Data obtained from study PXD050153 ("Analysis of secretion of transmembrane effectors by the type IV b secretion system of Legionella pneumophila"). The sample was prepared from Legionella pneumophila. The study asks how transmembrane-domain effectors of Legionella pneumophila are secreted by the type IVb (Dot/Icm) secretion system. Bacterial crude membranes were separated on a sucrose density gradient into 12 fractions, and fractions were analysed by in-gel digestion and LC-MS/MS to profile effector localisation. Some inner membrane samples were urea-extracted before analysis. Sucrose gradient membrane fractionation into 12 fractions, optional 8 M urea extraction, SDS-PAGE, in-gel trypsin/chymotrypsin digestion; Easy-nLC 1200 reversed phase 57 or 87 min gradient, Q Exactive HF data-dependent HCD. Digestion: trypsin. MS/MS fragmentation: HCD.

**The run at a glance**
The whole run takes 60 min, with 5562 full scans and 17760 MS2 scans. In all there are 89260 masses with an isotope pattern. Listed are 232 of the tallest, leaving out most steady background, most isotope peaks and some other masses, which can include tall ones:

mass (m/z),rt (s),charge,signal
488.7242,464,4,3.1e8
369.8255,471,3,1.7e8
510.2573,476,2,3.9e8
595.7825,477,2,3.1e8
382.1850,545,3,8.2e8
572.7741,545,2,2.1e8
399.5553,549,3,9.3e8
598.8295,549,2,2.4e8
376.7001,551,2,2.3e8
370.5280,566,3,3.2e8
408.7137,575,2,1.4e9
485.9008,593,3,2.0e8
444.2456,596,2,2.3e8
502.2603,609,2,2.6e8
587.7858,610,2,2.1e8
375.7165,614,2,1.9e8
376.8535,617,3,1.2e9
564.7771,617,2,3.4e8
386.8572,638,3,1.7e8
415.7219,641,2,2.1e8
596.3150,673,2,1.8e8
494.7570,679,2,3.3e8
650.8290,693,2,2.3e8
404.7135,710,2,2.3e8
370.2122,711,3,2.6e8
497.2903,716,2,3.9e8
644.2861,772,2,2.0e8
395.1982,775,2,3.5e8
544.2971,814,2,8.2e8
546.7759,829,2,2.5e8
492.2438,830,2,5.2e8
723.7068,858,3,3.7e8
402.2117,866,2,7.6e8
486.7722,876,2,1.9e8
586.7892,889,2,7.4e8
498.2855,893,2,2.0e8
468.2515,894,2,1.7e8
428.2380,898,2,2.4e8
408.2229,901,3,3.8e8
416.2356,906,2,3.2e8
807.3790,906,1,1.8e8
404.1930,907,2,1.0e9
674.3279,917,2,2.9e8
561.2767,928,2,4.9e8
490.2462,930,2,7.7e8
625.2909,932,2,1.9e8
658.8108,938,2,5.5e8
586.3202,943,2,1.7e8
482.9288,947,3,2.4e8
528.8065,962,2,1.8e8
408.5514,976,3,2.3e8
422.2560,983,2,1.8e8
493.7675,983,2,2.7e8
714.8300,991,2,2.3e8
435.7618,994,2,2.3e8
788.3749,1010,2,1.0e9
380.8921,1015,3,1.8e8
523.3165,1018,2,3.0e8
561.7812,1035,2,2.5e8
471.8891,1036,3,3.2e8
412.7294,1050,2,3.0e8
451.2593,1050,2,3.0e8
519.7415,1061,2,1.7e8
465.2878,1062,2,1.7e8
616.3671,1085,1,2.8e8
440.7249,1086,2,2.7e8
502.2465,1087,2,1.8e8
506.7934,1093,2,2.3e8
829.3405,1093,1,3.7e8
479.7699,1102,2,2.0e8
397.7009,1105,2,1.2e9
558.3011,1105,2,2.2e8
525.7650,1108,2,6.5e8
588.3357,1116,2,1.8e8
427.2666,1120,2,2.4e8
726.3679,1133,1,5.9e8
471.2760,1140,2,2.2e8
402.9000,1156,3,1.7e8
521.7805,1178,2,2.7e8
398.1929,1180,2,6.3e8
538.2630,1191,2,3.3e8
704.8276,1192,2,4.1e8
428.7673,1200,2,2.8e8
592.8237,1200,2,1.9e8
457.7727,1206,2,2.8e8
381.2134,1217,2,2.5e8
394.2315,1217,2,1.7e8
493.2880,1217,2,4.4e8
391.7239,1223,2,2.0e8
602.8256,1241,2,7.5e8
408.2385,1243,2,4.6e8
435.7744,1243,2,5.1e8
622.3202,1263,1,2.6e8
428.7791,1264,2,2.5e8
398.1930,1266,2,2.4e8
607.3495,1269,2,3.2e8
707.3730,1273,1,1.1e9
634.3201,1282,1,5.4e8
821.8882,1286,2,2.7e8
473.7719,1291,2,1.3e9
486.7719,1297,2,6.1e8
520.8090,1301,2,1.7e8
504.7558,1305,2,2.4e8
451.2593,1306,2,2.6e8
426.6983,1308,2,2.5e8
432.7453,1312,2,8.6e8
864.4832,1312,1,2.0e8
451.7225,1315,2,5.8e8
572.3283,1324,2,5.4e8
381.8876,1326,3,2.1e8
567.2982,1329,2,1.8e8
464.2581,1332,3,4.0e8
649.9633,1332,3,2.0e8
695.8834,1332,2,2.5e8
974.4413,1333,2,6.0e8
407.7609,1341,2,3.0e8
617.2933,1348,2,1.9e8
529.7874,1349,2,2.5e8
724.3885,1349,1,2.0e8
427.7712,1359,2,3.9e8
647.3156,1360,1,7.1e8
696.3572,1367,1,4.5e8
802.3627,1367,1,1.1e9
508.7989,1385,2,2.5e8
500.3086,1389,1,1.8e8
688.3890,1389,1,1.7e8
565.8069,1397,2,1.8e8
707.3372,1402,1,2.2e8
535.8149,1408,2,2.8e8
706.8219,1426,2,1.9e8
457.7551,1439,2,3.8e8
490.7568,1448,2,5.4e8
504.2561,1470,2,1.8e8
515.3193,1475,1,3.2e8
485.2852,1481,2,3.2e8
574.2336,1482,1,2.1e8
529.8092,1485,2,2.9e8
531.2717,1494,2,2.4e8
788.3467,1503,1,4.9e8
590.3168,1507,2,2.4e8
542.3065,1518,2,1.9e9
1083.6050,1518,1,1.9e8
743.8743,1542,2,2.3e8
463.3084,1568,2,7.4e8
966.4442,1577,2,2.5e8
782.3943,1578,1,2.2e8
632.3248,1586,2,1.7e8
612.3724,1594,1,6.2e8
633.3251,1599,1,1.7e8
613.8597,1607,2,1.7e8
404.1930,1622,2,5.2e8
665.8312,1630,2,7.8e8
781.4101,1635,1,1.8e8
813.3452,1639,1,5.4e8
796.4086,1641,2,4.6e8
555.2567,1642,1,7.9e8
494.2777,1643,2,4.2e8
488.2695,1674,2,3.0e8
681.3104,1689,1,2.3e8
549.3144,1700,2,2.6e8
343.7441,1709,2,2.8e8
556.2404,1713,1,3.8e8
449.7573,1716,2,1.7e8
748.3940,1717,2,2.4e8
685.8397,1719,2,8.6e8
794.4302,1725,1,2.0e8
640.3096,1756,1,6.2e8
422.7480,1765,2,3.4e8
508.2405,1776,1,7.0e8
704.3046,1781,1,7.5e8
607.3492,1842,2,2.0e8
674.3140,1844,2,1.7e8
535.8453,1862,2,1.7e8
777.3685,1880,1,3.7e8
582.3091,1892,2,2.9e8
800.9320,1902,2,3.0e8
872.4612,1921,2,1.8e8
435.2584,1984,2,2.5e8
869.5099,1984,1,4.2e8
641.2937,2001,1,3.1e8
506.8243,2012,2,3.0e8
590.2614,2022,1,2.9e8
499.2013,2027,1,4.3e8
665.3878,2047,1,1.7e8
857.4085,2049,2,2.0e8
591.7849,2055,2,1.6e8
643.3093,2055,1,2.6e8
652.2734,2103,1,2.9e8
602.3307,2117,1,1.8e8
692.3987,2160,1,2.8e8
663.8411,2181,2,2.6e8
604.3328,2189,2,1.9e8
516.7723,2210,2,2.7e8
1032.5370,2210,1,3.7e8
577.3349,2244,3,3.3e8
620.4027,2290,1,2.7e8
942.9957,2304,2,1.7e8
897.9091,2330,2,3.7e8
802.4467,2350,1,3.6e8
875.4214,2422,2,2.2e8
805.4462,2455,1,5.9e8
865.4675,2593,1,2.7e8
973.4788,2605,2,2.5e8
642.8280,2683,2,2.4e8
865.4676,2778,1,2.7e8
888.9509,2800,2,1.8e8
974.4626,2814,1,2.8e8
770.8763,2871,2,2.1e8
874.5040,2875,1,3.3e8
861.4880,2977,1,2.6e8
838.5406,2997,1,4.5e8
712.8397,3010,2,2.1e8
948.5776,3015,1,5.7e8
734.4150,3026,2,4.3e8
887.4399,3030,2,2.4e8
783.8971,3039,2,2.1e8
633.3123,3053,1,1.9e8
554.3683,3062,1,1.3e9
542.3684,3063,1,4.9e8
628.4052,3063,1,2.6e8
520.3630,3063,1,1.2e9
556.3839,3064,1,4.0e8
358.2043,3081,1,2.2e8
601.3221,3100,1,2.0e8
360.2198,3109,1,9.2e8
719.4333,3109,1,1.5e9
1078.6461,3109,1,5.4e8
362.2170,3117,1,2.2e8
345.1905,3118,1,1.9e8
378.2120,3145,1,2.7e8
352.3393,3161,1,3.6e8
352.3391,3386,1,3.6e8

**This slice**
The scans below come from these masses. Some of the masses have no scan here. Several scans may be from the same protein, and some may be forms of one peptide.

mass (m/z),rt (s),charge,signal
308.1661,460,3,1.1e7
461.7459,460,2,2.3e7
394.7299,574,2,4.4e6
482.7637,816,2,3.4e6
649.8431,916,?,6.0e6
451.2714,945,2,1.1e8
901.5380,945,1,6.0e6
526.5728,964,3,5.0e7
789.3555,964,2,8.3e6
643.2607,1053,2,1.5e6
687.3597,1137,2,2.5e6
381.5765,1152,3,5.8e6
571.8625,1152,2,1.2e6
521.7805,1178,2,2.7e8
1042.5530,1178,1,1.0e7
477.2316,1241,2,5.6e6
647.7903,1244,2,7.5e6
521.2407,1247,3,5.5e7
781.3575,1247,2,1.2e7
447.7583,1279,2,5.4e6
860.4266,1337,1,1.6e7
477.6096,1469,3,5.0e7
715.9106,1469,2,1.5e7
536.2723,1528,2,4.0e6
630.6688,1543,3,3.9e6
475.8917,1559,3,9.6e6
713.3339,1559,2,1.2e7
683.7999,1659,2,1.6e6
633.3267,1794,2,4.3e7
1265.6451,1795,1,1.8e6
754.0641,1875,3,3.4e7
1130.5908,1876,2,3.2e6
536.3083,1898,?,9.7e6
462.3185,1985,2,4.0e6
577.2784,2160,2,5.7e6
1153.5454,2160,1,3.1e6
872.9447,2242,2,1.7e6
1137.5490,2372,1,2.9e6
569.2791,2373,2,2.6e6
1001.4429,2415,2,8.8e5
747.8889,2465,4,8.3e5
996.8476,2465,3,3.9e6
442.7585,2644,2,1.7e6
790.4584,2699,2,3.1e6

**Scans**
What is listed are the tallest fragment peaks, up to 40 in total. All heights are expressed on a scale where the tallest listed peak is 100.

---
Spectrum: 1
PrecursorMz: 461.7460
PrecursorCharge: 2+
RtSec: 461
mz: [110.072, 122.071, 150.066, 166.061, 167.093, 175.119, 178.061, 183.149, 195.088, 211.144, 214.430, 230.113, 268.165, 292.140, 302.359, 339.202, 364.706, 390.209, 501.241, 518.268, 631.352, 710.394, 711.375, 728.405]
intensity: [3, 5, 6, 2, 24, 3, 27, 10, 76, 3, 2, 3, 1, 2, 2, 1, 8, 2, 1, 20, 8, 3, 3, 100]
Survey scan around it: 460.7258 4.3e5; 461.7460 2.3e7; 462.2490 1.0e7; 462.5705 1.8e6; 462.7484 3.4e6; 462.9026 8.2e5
Annotated peaks:
  175.12 y1
  390.21 y4
  518.27 y6
  631.35 y7
  728.41 y8
  364.71 y8++
  195.09 b2
  292.14 b3
  501.24 y6-NH3
  710.39 y8-H2O
  711.38 y8-NH3
  167.09 a2
  183.15 int. PI-CO
  211.14 int. PI
  268.17 int. PIG
  339.20 int. PIGA
  110.07 immonium H
Best match: GHPIGASGAR (0.99)
Protein: Thiolase (lpg1597, Q5ZV43)

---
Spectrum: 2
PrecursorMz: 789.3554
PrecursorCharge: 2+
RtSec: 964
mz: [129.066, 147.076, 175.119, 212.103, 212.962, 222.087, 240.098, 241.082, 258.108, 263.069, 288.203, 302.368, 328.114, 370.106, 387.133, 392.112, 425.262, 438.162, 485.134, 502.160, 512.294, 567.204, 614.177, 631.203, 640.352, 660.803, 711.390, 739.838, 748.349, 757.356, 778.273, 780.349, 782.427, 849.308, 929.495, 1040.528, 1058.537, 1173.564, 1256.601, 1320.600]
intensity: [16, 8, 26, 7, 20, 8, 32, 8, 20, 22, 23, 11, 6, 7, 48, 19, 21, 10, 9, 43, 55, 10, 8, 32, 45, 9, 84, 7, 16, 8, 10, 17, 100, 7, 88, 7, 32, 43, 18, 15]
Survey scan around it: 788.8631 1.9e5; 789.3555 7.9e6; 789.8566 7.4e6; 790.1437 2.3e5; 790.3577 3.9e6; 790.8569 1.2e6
Annotated peaks:
  175.12 y1
  288.20 y2
  425.26 y3
  512.29 y4
  640.35 y5
  711.39 y6
  782.43 y7
  929.50 y8
  1058.54 y9
  1173.56 y10
  1320.60 y11
  660.80 y11++
  258.11 b2
  1040.53 y9-H2O
  1256.60 y11-CH4SO
  240.10 b2-H2O
  241.08 b2-NH3
  387.13 b3-H2O
  502.16 b4-H2O
  631.20 b5-H2O
  778.27 b6-H2O
  849.31 b7-H2O
  757.36 parent-CH4SO++
  780.35 parent-H2O++
  263.07 int. M[Oxidation]D
  392.11 int. M[Oxidation]DE
Best match: EQM[Oxidation]DEFAAQSHLR (0.99)
Protein: Thiolase (lpg1597, Q5ZV43)

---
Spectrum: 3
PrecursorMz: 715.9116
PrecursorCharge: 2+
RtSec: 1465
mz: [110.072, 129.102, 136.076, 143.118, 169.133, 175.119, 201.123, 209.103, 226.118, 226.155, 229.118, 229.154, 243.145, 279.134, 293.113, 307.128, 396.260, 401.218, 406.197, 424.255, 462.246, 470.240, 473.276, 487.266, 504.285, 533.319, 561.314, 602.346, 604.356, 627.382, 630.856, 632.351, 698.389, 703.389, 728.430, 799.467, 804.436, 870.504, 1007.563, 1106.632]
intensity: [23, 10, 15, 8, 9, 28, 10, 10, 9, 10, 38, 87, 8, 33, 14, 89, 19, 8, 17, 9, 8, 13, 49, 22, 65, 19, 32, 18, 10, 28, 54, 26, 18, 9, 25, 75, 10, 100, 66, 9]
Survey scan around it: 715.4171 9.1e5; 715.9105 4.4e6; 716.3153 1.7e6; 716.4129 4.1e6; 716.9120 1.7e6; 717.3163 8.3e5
Annotated peaks:
  175.12 y1
  627.38 y5
  728.43 y6
  799.47 y7
  870.50 y8
  1007.56 y9
  504.29 y9++
  1106.63 y10
  602.35 y11++
  630.86 y12++
  424.26 b5
  561.31 b6
  632.35 b7
  703.39 b8
  804.44 b9
  143.12 a2
  396.26 a5
  533.32 a6
  604.36 a7
  209.10 int. HA
  110.07 immonium H
Best match: GLGPVHAATPILER (0.99)
Protein: Thiolase (lpg1597, Q5ZV43)

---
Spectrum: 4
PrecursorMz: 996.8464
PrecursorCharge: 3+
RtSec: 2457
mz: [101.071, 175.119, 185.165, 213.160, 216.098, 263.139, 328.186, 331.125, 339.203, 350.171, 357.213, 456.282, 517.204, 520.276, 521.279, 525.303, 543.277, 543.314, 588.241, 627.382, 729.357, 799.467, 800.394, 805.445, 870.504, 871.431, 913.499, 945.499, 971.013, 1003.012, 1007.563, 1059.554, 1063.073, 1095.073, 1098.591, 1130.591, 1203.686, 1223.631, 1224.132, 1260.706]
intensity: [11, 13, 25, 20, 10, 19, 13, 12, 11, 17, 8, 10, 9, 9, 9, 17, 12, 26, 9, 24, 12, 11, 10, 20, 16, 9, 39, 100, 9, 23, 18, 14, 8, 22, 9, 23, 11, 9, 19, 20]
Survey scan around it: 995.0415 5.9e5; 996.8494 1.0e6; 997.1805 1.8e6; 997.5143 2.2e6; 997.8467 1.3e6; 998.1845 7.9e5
Against scan 3, this peptide measures about 1557.71 Da heavier. The peaks in common include scan 3's y1, y5, y7, y8 and y9.
Annotated peaks:
  175.12 y1
  627.38 y5
  799.47 y7
  870.50 y8
  1007.56 y9
  1203.69 y11
  1260.71 y12
  945.50 y18++
  1003.01 y19++
  1059.55 y20++
  1095.07 y21++
  1130.59 y22++
  1223.63 y23++
  213.16 b2
  328.19 b3
  543.28 b5
  729.36 b6
  800.39 b7
  871.43 b8
  913.50 y18-CH4SO++
  971.01 y19-CH4SO++
  1063.07 y21-CH4SO++
  1098.59 y22-CH4SO++
  185.17 a2
  216.10 int. SQ
  331.13 int. DSQ
  517.20 int. DSQW
  101.07 immonium Q
  1224.13 y23++ 13C
Best match: IVDSQWAALDPSQM[Oxidation]GLGPVHAATPILER (0.99)
Protein: Thiolase (lpg1597, Q5ZV43)

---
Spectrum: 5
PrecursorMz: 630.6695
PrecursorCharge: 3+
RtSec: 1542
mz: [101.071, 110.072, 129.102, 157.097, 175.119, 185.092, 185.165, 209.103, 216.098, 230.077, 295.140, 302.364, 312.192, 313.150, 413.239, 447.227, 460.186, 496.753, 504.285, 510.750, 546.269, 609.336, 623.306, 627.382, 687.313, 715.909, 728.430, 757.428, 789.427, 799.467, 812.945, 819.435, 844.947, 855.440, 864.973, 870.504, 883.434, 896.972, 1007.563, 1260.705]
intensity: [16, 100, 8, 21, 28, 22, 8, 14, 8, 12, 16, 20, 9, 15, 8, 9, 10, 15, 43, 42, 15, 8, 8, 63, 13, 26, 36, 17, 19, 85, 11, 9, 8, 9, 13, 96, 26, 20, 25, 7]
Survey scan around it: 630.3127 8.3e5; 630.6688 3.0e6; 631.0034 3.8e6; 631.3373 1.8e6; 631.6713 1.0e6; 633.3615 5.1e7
Relative to scan 4, this peptide measures about 1098.53 Da lighter. The peaks in common include that scan's y1, y5, y7, y8, y9 and y12.
Annotated peaks:
  175.12 y1
  627.38 y5
  728.43 y6
  799.47 y7
  870.50 y8
  1007.56 y9
  504.29 y9++
  1260.71 y12
  715.91 y14++
  789.43 y15++
  896.97 y17++
  185.09 b2
  313.15 b3
  460.19 b4
  687.31 b7
  883.43 b9
  510.75 b10++
  546.27 b11++
  757.43 y15-CH4SO++
  844.95 y16-NH3++
  864.97 y17-CH4SO++
  295.14 b3-H2O
  819.44 b9-CH4SO
  623.31 b13-H2O++
  157.10 a2
  855.44 a9
  609.34 parent-CH4SO+++
  209.10 int. HA
  216.10 int. SQ
  312.19 int. TPI
  101.07 immonium Q
  110.07 immonium H
Best match: PSQM[Oxidation]GLGPVHAATPILER (0.99)
Protein: Thiolase (lpg1597, Q5ZV43)

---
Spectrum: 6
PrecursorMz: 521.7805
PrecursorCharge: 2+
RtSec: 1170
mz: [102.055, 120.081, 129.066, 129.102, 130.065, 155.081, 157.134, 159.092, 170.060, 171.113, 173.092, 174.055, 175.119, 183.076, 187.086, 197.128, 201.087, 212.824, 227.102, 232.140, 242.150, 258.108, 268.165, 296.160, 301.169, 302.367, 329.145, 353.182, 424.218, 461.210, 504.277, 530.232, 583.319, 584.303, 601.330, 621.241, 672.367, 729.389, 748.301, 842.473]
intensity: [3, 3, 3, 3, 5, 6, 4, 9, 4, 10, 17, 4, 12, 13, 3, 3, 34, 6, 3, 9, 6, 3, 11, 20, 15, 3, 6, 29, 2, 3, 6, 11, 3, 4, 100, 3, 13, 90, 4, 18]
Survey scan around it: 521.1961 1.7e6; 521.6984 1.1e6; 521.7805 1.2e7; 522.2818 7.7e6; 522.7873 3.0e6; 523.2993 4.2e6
Annotated peaks:
  175.12 y1
  504.28 y4
  601.33 y5
  301.17 y5++
  672.37 y6
  729.39 y7
  842.47 y8
  201.09 b2
  583.32 y5-H2O
  584.30 y5-NH3
  183.08 b2-H2O
  296.16 b3-H2O
  353.18 b4-H2O
  424.22 b5-H2O
  102.06 a1
  173.09 a2
  129.07 int. GA
  171.11 int. IG
  242.15 int. AIG
Best match: EAIGAPSLER (0.99)
Protein: Thiolase (lpg1597, Q5ZV43)

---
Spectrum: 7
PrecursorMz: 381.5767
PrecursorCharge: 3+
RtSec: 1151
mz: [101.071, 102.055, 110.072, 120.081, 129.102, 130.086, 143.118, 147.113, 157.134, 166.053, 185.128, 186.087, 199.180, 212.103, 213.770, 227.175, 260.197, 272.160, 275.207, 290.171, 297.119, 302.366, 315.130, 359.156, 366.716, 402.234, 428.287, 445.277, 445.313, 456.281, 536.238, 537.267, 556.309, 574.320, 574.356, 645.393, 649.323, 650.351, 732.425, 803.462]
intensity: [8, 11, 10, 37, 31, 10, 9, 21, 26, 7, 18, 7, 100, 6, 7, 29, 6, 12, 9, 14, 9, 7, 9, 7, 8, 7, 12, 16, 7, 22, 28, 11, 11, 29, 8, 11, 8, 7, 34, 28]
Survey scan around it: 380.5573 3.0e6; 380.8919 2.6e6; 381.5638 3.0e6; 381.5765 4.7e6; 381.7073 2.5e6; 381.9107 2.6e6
Annotated peaks:
  147.11 y1
  275.21 y2
  445.31 y4
  574.36 y5
  645.39 y6
  732.43 y7
  366.72 y7++
  803.46 y8
  402.23 y8++
  227.18 b2
  129.10 y1-H2O
  130.09 y1-NH3
  428.29 y4-NH3
  199.18 a2
  157.13 int. LA-CO
  185.13 int. LA
  272.16 int. LAS
  359.16 int. ASAE
  102.06 immonium E
Best match: LLLASAEAVKK (0.99)
Protein: Thiolase (lpg1597, Q5ZV43)

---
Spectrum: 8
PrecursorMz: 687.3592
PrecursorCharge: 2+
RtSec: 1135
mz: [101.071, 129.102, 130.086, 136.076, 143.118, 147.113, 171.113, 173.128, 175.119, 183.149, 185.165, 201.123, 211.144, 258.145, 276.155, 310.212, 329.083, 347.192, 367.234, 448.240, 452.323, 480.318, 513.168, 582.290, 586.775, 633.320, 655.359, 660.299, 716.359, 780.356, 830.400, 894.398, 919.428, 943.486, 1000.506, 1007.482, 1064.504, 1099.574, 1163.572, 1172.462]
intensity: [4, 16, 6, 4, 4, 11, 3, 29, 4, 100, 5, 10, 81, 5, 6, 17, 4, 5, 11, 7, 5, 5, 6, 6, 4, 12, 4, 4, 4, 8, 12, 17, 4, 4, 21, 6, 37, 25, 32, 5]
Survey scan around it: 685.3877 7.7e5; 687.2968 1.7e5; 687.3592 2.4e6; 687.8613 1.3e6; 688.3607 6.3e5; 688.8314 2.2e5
Annotated peaks:
  147.11 y1
  276.16 y2
  347.19 y3
  448.24 y4
  633.32 y6
  780.36 y7
  894.40 y8
  1007.48 y9
  1064.50 y10
  1163.57 y11
  582.29 y11++
  211.14 b2
  310.21 b3
  367.23 b4
  480.32 b5
  129.10 y1-H2O
  130.09 y1-NH3
  258.15 y2-H2O
  716.36 y7-CH4SO
  830.40 y8-CH4SO
  943.49 y9-CH4SO
  1000.51 y10-CH4SO
  1099.57 y11-CH4SO
  183.15 a2
  452.32 a5
  655.36 parent-CH4SO++
  143.12 int. GL-CO
  171.11 int. GL
  101.07 immonium Q
Best match: PIVGLNM[Oxidation]GQTAEK (0.99)
Protein: Thiolase (lpg1597, Q5ZV43)

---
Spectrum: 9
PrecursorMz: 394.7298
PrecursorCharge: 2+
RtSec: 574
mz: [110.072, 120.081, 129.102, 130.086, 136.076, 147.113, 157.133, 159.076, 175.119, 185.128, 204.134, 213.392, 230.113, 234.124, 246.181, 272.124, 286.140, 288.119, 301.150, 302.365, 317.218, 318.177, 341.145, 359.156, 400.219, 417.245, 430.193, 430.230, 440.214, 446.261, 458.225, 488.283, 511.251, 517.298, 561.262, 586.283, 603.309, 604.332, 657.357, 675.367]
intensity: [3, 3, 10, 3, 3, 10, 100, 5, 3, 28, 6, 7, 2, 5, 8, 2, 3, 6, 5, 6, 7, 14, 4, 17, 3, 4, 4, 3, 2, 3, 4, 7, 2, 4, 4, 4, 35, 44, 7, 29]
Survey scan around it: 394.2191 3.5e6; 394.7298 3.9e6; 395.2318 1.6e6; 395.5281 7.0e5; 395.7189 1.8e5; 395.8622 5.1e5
Annotated peaks:
  147.11 y1
  246.18 y2
  317.22 y3
  446.26 y4
  517.30 y5
  604.33 y6
  675.37 y7
  185.13 b2
  129.10 y1-H2O
  130.09 y1-NH3
  657.36 y7-H2O
  157.13 a2
  159.08 int. AS
  230.11 int. ASA
  272.12 int. AEA
  288.12 int. SAE
  359.16 int. ASAE
Best match: LASAEAVK (0.99)
Protein: Thiolase (lpg1597, Q5ZV43)

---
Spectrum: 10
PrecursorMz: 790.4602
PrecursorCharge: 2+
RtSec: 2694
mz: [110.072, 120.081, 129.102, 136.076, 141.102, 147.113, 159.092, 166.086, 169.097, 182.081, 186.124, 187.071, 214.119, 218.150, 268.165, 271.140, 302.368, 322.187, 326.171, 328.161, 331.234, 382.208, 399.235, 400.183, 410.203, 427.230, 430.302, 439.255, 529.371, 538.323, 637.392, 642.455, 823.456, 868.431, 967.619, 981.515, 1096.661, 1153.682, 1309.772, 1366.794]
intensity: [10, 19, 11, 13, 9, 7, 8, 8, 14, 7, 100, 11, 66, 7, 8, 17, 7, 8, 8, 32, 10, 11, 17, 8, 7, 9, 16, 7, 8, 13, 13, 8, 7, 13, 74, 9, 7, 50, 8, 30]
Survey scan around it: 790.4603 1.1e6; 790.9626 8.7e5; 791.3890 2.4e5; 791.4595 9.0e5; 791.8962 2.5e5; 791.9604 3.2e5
Annotated peaks:
  147.11 y1
  218.15 y2
  331.23 y3
  430.30 y4
  529.37 y5
  642.46 y6
  967.62 y9
  1096.66 y10
  1153.68 y11
  1309.77 y13
  1366.79 y14
  214.12 b2
  271.14 b3
  328.16 b4
  427.23 b5
  129.10 y1-H2O
  410.20 b5-NH3
  186.12 a2
  399.24 a5
  187.07 int. GE
  326.17 int. PLD
  439.26 int. PLDL
  538.32 int. PLDLV
  637.39 int. PLDLVV
Best match: NVGGVGEPLDLVVLAK (0.99)
Protein: Adenylate/guanylate cyclase domain-containing protein (JBK99_12995, A0AAN5Q2L7)

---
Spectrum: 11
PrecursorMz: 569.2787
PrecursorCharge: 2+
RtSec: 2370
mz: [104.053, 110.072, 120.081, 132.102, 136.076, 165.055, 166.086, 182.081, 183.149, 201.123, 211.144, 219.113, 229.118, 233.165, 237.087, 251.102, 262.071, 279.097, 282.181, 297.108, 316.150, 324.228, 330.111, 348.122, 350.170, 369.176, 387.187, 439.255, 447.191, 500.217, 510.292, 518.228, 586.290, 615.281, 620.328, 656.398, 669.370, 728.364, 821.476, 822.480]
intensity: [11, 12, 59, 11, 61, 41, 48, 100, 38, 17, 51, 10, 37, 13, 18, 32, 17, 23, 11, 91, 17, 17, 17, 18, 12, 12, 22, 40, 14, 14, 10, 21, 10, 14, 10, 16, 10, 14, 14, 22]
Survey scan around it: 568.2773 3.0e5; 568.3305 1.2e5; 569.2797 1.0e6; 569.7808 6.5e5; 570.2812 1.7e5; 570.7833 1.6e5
Annotated peaks:
  182.08 y1
  297.11 y2
  620.33 y5
  348.12 b3
  447.19 b4
  518.23 b5
  615.28 b6
  728.36 b7
  279.10 y2-H2O
  330.11 b3-H2O
  500.22 b5-H2O
  282.18 int. API
  316.15 int. SEV
  324.23 int. PII
  387.19 int. SEVA
  439.26 int. PIID
  104.05 immonium M
  136.08 immonium Y
Best match: MSEVAPIIDY (0.99)
Protein: Thiolase (lpg1597, Q5ZV43)

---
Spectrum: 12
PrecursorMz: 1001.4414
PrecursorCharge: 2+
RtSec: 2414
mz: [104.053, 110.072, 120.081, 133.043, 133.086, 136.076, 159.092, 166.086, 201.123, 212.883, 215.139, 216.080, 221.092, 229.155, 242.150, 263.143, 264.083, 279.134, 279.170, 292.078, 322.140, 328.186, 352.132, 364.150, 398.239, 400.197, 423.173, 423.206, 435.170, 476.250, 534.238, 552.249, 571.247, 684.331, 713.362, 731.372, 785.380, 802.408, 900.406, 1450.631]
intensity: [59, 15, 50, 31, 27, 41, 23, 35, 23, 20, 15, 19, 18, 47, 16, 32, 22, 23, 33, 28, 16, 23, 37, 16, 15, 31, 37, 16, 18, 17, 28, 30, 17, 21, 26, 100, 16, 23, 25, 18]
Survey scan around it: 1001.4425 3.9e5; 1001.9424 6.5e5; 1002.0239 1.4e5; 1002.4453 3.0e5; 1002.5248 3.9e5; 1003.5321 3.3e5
Annotated peaks:
  263.14 y2
  423.17 y3
  1450.63 y14
  221.09 b2
  352.13 b3
  552.25 b5
  534.24 b5-H2O
  571.25 int. PGNSSQ
  104.05 immonium M
  133.04 immonium C(cam)
  136.08 immonium Y
Best match: YGMVTPGNSSQITDGAC[Carbamidomethyl]ML (0.90)
Protein: Thiolase (lpg1597, Q5ZV43)

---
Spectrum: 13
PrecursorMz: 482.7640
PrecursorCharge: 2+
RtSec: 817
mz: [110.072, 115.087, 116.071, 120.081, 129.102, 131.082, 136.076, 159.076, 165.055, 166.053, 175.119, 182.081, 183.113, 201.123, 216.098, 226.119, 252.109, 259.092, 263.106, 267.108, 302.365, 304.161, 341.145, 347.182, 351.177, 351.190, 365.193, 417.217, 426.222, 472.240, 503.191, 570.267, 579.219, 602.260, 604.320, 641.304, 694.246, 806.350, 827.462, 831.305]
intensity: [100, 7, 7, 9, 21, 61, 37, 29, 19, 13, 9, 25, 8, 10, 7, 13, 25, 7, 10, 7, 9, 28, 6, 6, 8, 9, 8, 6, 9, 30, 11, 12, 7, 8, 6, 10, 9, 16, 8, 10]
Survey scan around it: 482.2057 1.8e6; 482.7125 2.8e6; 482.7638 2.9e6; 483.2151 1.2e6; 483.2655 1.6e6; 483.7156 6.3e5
Annotated peaks:
  472.24 y4
  827.46 y7
  252.11 b2
  365.19 b3
  417.22 b7++
  347.18 b3-H2O
  351.19 b6-NH3++
  341.15 int. PQD
  110.07 immonium H
Best match: HNLKPQDL (0.98)
Protein: Thiolase (lpg1597, Q5ZV43)

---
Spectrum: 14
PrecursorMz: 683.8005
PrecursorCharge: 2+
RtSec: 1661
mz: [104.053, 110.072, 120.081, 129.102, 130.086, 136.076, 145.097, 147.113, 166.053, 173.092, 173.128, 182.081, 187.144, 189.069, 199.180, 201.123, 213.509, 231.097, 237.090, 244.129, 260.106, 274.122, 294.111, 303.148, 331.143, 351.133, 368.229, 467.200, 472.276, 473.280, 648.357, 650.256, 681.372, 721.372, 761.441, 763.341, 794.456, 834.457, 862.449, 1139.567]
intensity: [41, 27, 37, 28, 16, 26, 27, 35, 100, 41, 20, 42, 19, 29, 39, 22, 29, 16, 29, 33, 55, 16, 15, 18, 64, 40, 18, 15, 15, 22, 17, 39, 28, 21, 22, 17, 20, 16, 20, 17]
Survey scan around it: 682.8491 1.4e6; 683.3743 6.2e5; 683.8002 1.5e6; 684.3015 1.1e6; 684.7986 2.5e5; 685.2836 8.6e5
Annotated peaks:
  166.05 y1
  237.09 y2
  294.11 y3
  351.13 y4
  650.26 y8
  763.34 y9
  189.07 b2
  260.11 b3
  331.14 b4
  173.09 y2-CH4SO
  303.15 a4
  274.12 int. MAA
  104.05 immonium M
Best match: GMAAIC[Carbamidomethyl]IGGGQGGAM[Oxidation] (0.99)
Protein: Thiolase (lpg1597, Q5ZV43)

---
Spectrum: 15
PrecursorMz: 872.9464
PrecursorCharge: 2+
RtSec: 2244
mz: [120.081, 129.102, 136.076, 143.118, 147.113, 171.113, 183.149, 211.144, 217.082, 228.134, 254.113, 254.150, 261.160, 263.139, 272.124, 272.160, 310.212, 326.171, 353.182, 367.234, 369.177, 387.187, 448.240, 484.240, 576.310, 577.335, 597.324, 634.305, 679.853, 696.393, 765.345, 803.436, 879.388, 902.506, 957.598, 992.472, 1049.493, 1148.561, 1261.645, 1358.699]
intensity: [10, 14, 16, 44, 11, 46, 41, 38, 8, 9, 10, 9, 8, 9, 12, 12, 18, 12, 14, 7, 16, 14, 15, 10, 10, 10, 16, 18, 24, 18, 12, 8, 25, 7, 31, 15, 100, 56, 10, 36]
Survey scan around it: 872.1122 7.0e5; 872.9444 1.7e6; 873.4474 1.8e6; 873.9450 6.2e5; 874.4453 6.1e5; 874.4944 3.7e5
Annotated peaks:
  147.11 y1
  448.24 y4
  634.31 y6
  765.35 y7
  879.39 y8
  992.47 y9
  1049.49 y10
  1148.56 y11
  1261.65 y12
  1358.70 y13
  679.85 y13++
  171.11 b2
  272.16 b3
  387.19 b4
  484.24 b5
  597.32 b6
  696.39 b7
  129.10 y1-H2O
  254.15 b3-H2O
  369.18 b4-H2O
  143.12 a2
  183.15 int. PI-CO
  211.14 int. PI
  217.08 int. TD
  228.13 int. LN
  310.21 int. PIV
  326.17 int. DPI
  367.23 int. PIVG
Best match: GLTDPIVGLNMGQ[Deamidated]TAEK (0.98)
Protein: Thiolase (lpg1597, Q5ZV43)

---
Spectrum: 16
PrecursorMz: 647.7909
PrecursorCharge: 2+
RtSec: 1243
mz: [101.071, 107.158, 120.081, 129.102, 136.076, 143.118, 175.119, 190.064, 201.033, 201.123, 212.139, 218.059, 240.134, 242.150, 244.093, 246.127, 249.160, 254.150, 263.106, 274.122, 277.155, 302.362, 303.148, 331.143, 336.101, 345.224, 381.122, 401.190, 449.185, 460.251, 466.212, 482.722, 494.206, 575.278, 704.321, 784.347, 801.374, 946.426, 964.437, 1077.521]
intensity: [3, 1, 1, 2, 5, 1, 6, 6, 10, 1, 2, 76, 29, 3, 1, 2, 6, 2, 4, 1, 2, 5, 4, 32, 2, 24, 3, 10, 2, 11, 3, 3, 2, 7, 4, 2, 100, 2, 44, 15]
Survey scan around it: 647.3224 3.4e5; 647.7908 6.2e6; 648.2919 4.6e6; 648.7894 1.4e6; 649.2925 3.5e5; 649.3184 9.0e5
Annotated peaks:
  175.12 y1
  345.22 y3
  460.25 y4
  575.28 y5
  704.32 y6
  801.37 y7
  401.19 y7++
  964.44 y8
  482.72 y8++
  1077.52 y9
  218.06 b2
  331.14 b3
  494.21 b4
  784.35 y7-NH3
  946.43 y8-H2O
  190.06 a2
  303.15 a3
  466.21 a4
  246.13 int. C[Carbamidomethyl]I-CO
  249.16 int. IY-CO
  274.12 int. C[Carbamidomethyl]I
  277.16 int. IY
  136.08 immonium Y
Best match: GC[Carbamidomethyl]IYPQ[Deamidated]DDGIR (0.99)
Protein: Thiolase (lpg1597, Q5ZV43)

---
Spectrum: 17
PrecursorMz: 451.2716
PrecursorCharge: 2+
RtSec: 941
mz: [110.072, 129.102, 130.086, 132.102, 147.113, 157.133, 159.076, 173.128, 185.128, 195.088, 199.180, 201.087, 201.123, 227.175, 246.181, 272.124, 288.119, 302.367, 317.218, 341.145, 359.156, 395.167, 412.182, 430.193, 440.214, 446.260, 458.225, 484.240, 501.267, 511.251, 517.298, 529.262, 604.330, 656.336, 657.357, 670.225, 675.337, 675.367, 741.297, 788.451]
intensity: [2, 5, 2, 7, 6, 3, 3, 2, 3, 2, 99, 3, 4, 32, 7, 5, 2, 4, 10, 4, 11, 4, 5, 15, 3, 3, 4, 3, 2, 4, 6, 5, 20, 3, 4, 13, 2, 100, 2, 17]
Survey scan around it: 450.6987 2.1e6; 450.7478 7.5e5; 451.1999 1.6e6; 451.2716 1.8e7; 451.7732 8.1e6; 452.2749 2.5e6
Relative to scan 9, this peptide measures about 113.08 Da heavier. The peaks in common include that scan's y1, y2, y3, y4, y5, y6 and y7.
Annotated peaks:
  147.11 y1
  246.18 y2
  317.22 y3
  446.26 y4
  517.30 y5
  604.33 y6
  675.37 y7
  788.45 y8
  227.18 b2
  129.10 y1-H2O
  130.09 y1-NH3
  657.36 y7-H2O
  199.18 a2
  157.13 int. LA-CO
  159.08 int. AS
  185.13 int. LA
  201.09 int. AE
  272.12 int. AEA
  288.12 int. SAE
  359.16 int. ASAE
Best match: LLASAEAVK (0.99)
Protein: Thiolase (lpg1597, Q5ZV43)

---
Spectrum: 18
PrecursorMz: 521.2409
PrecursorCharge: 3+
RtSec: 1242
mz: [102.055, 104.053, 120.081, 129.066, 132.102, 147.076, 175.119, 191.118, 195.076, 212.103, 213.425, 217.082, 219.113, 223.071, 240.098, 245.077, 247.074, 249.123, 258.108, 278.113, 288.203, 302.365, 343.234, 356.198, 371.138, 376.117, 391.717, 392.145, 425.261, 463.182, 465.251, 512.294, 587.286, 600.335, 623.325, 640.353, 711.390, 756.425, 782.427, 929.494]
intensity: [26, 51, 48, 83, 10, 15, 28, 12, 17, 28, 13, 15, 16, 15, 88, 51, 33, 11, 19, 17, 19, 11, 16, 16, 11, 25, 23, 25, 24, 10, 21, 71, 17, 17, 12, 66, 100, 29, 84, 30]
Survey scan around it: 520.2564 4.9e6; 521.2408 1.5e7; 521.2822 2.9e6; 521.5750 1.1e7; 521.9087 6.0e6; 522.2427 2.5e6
Relative to scan 2, the neutral mass is about 16.00 Da lighter. The peaks in common include that scan's y1, y2, y3, y4, y5, y6, y7 and y8.
Annotated peaks:
  175.12 y1
  288.20 y2
  425.26 y3
  512.29 y4
  640.35 y5
  711.39 y6
  356.20 y6++
  782.43 y7
  391.72 y7++
  929.49 y8
  465.25 y8++
  587.29 y10++
  258.11 b2
  623.33 y5-NH3
  240.10 b2-H2O
  371.14 b3-H2O
  102.06 a1
  191.12 int. FA-CO
  217.08 int. DE-CO
  219.11 int. FA
  245.08 int. DE
  247.07 int. MD
  376.12 int. MDE
  392.15 int. DEF
  463.18 int. DEFA
  104.05 immonium M
  120.08 immonium F
Best match: EQMDEFAAQSHLR (0.99)
Protein: Thiolase (lpg1597, Q5ZV43)

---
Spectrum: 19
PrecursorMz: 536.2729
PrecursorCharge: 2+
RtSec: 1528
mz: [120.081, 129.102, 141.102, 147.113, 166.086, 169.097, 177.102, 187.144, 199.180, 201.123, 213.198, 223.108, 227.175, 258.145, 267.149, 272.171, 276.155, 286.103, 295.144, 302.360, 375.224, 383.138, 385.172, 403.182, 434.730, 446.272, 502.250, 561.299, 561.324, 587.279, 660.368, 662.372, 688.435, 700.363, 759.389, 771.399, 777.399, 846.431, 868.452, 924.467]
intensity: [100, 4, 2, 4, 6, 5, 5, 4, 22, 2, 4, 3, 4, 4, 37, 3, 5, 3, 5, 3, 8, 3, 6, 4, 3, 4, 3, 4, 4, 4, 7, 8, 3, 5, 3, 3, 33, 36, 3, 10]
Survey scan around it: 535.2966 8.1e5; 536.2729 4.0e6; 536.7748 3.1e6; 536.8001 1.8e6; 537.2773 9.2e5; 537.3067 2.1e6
Annotated peaks:
  147.11 y1
  276.16 y2
  375.22 y3
  561.32 y5
  662.37 y6
  777.40 y7
  924.47 y8
  295.14 b2
  129.10 y1-H2O
  258.15 y2-H2O
  759.39 y7-H2O
  267.15 a2
  403.18 int. DTSV
  120.08 immonium F
Best match: FFDTSVVEK (0.99)
Protein: Adenylate/guanylate cyclase domain-containing protein (JBK99_12995, A0AAN5Q2L7)

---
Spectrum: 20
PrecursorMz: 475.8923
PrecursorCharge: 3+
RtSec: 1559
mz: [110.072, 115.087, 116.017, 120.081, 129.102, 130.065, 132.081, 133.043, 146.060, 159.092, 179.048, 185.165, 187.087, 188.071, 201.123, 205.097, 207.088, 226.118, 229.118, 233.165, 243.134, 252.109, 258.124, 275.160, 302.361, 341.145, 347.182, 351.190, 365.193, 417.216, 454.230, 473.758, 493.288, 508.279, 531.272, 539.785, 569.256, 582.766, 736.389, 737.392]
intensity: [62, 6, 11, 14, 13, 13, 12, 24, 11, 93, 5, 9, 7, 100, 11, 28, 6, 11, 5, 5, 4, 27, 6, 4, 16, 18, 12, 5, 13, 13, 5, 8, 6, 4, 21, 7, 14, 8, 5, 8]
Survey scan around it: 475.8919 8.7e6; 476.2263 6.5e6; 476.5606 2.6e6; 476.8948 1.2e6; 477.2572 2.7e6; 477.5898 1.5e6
Relative to scan 13, this peptide measures about 461.14 Da heavier. Shared peaks include that scan's b2, b3 and b7++.
Annotated peaks:
  205.10 y1
  252.11 b2
  365.19 b3
  493.29 b4
  417.22 b7++
  473.76 b8++
  531.27 b9++
  187.09 y1-H2O
  347.18 b3-H2O
  351.19 b6-NH3++
  201.12 int. DL-CO
  226.12 int. PQ
  229.12 int. DL
  341.15 int. PQD
  454.23 int. PQDL
  569.26 int. PQDLD
  110.07 immonium H
  133.04 immonium C(cam)
  159.09 immonium W
Best match: HNLKPQDLDC[Carbamidomethyl]W (0.99)
Protein: Thiolase (lpg1597, Q5ZV43)

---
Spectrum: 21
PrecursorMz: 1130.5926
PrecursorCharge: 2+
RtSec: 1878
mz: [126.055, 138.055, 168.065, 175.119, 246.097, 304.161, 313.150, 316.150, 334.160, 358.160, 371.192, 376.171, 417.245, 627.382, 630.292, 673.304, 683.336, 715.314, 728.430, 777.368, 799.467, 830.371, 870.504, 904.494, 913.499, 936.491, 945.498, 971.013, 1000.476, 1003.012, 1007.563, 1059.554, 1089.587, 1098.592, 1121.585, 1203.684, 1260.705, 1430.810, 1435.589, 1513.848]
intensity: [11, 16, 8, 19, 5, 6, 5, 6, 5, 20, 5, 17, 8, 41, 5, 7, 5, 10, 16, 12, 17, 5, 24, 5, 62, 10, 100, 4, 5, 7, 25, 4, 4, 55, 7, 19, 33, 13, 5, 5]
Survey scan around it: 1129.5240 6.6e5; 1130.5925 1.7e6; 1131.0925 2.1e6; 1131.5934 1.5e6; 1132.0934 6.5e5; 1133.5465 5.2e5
Against scan 5, the neutral mass is about 370.18 Da heavier. Shared peaks include that scan's y1, y5, y6, y7, y8, y9 and y12. Moved by the same mass: scan 5's b3 to 683.34 (b7 here), b4 to 830.37 (b8 here).
Annotated peaks:
  175.12 y1
  304.16 y2
  417.25 y3
  627.38 y5
  728.43 y6
  799.47 y7
  870.50 y8
  1007.56 y9
  1203.68 y11
  1260.71 y12
  1430.81 y14
  945.50 y18++
  1003.01 y19++
  1059.55 y20++
  371.19 b4
  683.34 b7
  830.37 b8
  1000.48 b10
  1513.85 y15-CH4SO
  913.50 y18-CH4SO++
  936.49 y18-H2O++
  971.01 y19-CH4SO++
  1098.59 parent-CH4SO++
  1121.59 parent-H2O++
  313.15 int. PSQ
  630.29 int. PSQM[Oxidation]GL
Best match: AALDPSQM[Oxidation]GLGPVHAATPILER (0.99)
Protein: Thiolase (lpg1597, Q5ZV43)

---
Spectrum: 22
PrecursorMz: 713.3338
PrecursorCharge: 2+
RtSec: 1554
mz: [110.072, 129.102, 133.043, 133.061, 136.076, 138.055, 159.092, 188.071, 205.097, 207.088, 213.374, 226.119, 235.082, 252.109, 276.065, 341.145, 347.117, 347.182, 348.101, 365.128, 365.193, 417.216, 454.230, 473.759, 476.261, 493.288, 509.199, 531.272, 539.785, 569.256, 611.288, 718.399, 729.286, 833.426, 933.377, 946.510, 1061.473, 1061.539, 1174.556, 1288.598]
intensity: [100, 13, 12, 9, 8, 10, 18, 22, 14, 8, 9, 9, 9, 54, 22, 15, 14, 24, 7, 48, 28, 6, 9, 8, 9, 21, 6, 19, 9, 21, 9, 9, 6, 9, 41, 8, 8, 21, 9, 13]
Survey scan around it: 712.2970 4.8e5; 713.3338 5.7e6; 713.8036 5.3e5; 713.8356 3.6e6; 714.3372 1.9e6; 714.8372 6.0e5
The same neutral mass as scan 20, at another charge and at about the same time. Shared peaks include scan 20's b2, b3, b4, b7++, b8++, b9++ and y1.
Annotated peaks:
  205.10 y1
  365.13 y2
  933.38 y7
  1061.47 y8
  1174.56 y9
  1288.60 y10
  252.11 b2
  365.19 b3
  493.29 b4
  718.40 b6
  833.43 b7
  417.22 b7++
  946.51 b8
  473.76 b8++
  1061.54 b9
  531.27 b9++
  611.29 b10++
  347.12 y2-H2O
  235.08 b2-NH3
  347.18 b3-H2O
  476.26 b4-NH3
  226.12 int. PQ
  276.07 int. DC[Carbamidomethyl]
  341.15 int. PQD
  454.23 int. PQDL
  569.26 int. PQDLD
  729.29 int. PQDLDC[Carbamidomethyl]
  110.07 immonium H
  133.04 immonium C(cam)
  159.09 immonium W
Best match: HNLKPQDLDC[Carbamidomethyl]W (0.99)
Protein: Thiolase (lpg1597, Q5ZV43)

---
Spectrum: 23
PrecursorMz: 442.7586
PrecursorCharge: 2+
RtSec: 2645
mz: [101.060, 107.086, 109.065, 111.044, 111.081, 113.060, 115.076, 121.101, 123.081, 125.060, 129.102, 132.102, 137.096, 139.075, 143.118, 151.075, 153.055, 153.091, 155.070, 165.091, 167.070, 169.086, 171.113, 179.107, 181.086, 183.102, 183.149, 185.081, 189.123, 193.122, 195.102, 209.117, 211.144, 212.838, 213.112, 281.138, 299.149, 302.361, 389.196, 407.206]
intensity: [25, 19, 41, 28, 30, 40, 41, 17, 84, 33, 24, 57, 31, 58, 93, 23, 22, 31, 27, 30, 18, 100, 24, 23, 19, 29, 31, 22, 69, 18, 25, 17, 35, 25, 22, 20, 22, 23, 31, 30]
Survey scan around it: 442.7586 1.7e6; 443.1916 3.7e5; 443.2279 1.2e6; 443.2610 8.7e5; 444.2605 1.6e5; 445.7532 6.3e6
Annotated peaks:
  132.10 y1
  189.12 y2
  171.11 b2
  143.12 a2
Best match: GLTDPIVGL (0.40) / something else (0.60)
Protein: Thiolase (lpg1597, Q5ZV43), if the peptide is right

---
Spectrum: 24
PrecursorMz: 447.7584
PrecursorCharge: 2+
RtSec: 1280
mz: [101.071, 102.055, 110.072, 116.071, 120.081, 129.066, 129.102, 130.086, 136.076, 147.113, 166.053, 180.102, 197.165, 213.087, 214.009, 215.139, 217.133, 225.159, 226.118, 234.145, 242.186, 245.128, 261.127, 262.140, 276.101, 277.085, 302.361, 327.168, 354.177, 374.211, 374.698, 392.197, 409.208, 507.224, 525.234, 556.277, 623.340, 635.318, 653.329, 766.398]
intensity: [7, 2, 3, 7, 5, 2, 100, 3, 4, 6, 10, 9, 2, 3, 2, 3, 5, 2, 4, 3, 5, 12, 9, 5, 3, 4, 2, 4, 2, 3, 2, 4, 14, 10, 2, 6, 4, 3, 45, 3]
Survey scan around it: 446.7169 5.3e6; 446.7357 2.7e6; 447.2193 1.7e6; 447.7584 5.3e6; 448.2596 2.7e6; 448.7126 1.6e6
Annotated peaks:
  147.11 y1
  262.14 y2
  409.21 y3
  556.28 y4
  653.33 y5
  327.17 y5++
  242.19 b2
  129.10 y1-H2O
  130.09 y1-NH3
  635.32 y5-H2O
  225.16 b2-NH3
  392.20 int. PFF
  507.22 int. PFFD
  120.08 immonium F
Best match: LKPFFDK (0.98)
Protein: Thiolase (lpg1597, Q5ZV43)

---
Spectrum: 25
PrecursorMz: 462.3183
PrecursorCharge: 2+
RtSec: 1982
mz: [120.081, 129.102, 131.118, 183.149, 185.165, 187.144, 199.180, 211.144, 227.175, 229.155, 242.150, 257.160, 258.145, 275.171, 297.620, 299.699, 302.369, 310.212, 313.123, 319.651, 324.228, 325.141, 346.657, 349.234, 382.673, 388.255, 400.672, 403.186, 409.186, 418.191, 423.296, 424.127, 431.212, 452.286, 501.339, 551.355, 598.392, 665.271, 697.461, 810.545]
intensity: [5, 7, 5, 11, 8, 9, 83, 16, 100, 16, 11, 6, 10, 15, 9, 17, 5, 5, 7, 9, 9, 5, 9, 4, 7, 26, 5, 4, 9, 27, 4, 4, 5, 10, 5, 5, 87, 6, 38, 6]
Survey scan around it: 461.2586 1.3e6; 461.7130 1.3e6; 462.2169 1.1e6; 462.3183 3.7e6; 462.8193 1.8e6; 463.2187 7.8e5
Annotated peaks:
  275.17 y2
  388.26 y3
  501.34 y4
  598.39 y5
  299.70 y5++
  697.46 y6
  349.23 y6++
  810.55 y7
  227.18 b2
  423.30 b4
  129.10 y1-H2O
  257.16 y2-H2O
  258.15 y2-NH3
  199.18 a2
  183.15 int. PI-CO
  211.14 int. PI
  242.15 int. IQ
  310.21 int. LVP
  324.23 int. PII
  452.29 int. PIIQ
Best match: LLVPIIQK (0.99)
Protein: Adenylate/guanylate cyclase domain-containing protein (JBK99_12995, A0AAN5Q2L7)

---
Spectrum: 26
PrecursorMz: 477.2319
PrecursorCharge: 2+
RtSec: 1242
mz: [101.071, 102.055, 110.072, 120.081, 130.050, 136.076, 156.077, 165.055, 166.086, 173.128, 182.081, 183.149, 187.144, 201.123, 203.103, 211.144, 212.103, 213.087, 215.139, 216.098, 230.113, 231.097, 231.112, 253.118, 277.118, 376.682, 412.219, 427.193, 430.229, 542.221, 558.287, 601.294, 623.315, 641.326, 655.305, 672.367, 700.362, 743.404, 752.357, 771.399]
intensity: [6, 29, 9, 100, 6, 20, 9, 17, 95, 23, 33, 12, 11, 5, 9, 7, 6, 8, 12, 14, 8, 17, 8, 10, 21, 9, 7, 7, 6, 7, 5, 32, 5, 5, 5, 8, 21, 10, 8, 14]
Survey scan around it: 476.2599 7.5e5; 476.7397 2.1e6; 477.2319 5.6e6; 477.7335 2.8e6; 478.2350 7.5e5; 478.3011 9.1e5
Annotated peaks: nothing assigned
Best match: no reliable match

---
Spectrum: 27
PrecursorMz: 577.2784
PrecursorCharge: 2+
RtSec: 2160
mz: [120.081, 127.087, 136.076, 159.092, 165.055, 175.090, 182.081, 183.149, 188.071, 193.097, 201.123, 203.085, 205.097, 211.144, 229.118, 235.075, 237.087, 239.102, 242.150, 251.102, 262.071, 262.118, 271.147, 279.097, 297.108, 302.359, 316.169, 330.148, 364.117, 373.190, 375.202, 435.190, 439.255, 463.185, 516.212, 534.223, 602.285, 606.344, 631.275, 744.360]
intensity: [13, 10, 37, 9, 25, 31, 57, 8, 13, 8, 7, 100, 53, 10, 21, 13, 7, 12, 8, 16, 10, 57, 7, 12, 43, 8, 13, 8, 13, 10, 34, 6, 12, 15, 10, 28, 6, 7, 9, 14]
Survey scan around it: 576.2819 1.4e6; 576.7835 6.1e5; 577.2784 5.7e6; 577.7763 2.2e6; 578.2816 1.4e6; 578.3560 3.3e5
Compared with scan 11, this peptide measures about 16.00 Da heavier. Recurring here: scan 11's y1 and y2. Moved by the same mass: scan 11's b3 to 364.12, b4 to 463.19, b5 to 534.22, b6 to 631.28, b7 to 744.36.
Annotated peaks:
  182.08 y1
  297.11 y2
  235.08 b2
  364.12 b3
  463.19 b4
  534.22 b5
  631.28 b6
  744.36 b7
  279.10 y2-H2O
  516.21 b5-H2O
  435.19 a4
  439.26 int. PIID
  136.08 immonium Y
Best match: M[Oxidation]SEVAPIIDY (0.99)
Protein: Thiolase (lpg1597, Q5ZV43)

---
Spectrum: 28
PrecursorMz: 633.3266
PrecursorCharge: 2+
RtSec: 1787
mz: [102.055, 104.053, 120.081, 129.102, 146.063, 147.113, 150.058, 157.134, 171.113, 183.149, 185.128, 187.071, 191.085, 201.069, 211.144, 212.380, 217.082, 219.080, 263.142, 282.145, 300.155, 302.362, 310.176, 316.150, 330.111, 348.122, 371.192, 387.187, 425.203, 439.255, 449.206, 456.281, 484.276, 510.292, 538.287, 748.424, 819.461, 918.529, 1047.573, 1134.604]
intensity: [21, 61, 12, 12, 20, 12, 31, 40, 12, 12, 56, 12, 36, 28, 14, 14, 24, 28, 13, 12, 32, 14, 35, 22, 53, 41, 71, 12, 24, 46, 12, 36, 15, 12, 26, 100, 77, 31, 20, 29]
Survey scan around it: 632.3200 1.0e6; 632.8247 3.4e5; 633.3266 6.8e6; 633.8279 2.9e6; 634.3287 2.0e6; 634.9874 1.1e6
Relative to scan 11, the neutral mass is about 128.10 Da heavier. Recurring here: that scan's b3. Shifted by that mass: that scan's y1 to 310.18 (y2 here), y2 to 425.20 (y3 here), y5 to 748.42 (y6 here).
Annotated peaks:
  147.11 y1
  310.18 y2
  425.20 y3
  538.29 y4
  748.42 y6
  819.46 y7
  918.53 y8
  1047.57 y9
  1134.60 y10
  219.08 b2
  348.12 b3
  129.10 y1-H2O
  201.07 b2-H2O
  330.11 b3-H2O
  191.09 a2
  171.11 int. VA
  183.15 int. PI-CO
  211.14 int. PI
  217.08 int. SE
  282.15 int. EVA-H2O
  300.16 int. EVA
  316.15 int. SEV
  387.19 int. SEVA
  439.26 int. PIID
  102.06 immonium E
  104.05 immonium M
Best match: MSEVAPIIDYK (0.99)
Protein: Thiolase (lpg1597, Q5ZV43)

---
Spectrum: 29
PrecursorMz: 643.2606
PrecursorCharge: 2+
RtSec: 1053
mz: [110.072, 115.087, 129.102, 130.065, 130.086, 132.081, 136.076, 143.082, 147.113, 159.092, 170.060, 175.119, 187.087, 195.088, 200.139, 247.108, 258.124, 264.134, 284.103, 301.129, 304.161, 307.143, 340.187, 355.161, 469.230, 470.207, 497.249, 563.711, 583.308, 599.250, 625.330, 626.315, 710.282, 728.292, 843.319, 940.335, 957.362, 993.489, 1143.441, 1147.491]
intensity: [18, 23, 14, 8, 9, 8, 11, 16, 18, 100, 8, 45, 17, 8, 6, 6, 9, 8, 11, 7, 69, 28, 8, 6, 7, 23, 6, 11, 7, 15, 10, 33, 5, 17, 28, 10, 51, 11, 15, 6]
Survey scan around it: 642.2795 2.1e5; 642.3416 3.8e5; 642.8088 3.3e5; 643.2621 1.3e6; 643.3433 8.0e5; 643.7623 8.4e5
Annotated peaks:
  147.11 y1
  307.14 y2
  470.21 y3
  599.25 y4
  728.29 y5
  843.32 y6
  957.36 y7
  1143.44 y8
  143.08 b2
  129.10 y1-H2O
  130.09 y1-NH3
  710.28 y5-H2O
  940.34 y7-NH3
  563.71 y8-NH3++
  115.09 a2
  258.12 int. AW
  301.13 int. WN
  136.08 immonium Y
  159.09 immonium W
Best match: AAWNDEEYC[Carbamidomethyl]K (0.99)
Protein: Thiolase (lpg1597, Q5ZV43)

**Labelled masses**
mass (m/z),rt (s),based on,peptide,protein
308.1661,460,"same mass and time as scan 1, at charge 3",GHPIGASGAR,Thiolase (Q5ZV43)
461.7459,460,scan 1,GHPIGASGAR,Thiolase (Q5ZV43)
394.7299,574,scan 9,LASAEAVK,Thiolase (Q5ZV43)
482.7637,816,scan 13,HNLKPQDL,Thiolase (Q5ZV43)
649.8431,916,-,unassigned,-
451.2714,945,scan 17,LLASAEAVK,Thiolase (Q5ZV43)
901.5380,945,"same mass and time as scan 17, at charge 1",LLASAEAVK,Thiolase (Q5ZV43)
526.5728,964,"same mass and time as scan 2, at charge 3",EQM[Oxidation]DEFAAQSHLR,Thiolase (Q5ZV43)
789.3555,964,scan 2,EQM[Oxidation]DEFAAQSHLR,Thiolase (Q5ZV43)
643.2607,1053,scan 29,AAWNDEEYC[Carbamidomethyl]K,Thiolase (Q5ZV43)
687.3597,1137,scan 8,PIVGLNM[Oxidation]GQTAEK,Thiolase (Q5ZV43)
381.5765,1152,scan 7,LLLASAEAVKK,Thiolase (Q5ZV43)
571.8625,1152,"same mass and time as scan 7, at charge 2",LLLASAEAVKK,Thiolase (Q5ZV43)
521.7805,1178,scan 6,EAIGAPSLER,Thiolase (Q5ZV43)
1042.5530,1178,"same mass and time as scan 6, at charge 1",EAIGAPSLER,Thiolase (Q5ZV43)
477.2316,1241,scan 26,unassigned,-
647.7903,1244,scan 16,GC[Carbamidomethyl]IYPQ[Deamidated]DDGIR,Thiolase (Q5ZV43)
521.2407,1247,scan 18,EQMDEFAAQSHLR,Thiolase (Q5ZV43)
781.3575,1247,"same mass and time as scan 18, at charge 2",EQMDEFAAQSHLR,Thiolase (Q5ZV43)
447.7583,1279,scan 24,LKPFFDK,Thiolase (Q5ZV43)
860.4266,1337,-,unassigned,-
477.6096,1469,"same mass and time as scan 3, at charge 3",GLGPVHAATPILER,Thiolase (Q5ZV43)
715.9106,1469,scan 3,GLGPVHAATPILER,Thiolase (Q5ZV43)
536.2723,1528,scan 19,FFDTSVVEK,Adenylate/guanylate cyclase domain-containing protein (A0AAN5Q2L7)
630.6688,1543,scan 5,PSQM[Oxidation]GLGPVHAATPILER,Thiolase (Q5ZV43)
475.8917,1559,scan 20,HNLKPQDLDC[Carbamidomethyl]W,Thiolase (Q5ZV43)
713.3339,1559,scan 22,HNLKPQDLDC[Carbamidomethyl]W,Thiolase (Q5ZV43)
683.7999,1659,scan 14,GMAAIC[Carbamidomethyl]IGGGQGGAM[Oxidation],Thiolase (Q5ZV43)
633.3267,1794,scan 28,MSEVAPIIDYK,Thiolase (Q5ZV43)
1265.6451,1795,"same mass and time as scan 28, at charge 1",MSEVAPIIDYK,Thiolase (Q5ZV43)
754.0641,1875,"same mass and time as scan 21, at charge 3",AALDPSQM[Oxidation]GLGPVHAATPILER,Thiolase (Q5ZV43)
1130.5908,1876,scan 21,AALDPSQM[Oxidation]GLGPVHAATPILER,Thiolase (Q5ZV43)
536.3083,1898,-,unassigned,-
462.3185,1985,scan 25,LLVPIIQK,Adenylate/guanylate cyclase domain-containing protein (A0AAN5Q2L7)
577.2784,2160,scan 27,M[Oxidation]SEVAPIIDY,Thiolase (Q5ZV43)
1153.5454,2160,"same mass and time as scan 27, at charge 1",M[Oxidation]SEVAPIIDY,Thiolase (Q5ZV43)
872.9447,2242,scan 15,GLTDPIVGLNMGQ[Deamidated]TAEK,Thiolase (Q5ZV43)
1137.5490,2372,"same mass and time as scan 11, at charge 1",MSEVAPIIDY,Thiolase (Q5ZV43)
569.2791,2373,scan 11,MSEVAPIIDY,Thiolase (Q5ZV43)
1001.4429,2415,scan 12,YGMVTPGNSSQITDGAC[Carbamidomethyl]ML,Thiolase (Q5ZV43)
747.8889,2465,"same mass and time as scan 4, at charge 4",IVDSQWAALDPSQM[Oxidation]GLGPVHAATPILER,Thiolase (Q5ZV43)
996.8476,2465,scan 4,IVDSQWAALDPSQM[Oxidation]GLGPVHAATPILER,Thiolase (Q5ZV43)
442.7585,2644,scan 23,GLTDPIVGL (only a guess),"Thiolase (Q5ZV43), if the peptide is right"
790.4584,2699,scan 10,NVGGVGEPLDLVVLAK,Adenylate/guanylate cyclase domain-containing protein (A0AAN5Q2L7)

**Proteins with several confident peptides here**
- Scans 1, 2, 3, 4, 5, 6, 7, 8, 9, 11, 12, 13, 14, 15, 16, 17, 18, 20, 21, 22, 24, 27, 28 and 29: 21 peptides of Thiolase (lpg1597, Q5ZV43). These scans cover residues 173-189, 199-211, 221-242, 253-259, 261-289, 298-336, 351-360, 367-376, 387-396 and 413-427 of its 439 residues. Scan 23 may belong here too.
- Scans 10, 19 and 25: 3 peptides of Adenylate/guanylate cyclase domain-containing protein (JBK99_12995, A0AAN5Q2L7). These scans cover residues 225-233, 283-290 and 422-437 of its 437 residues.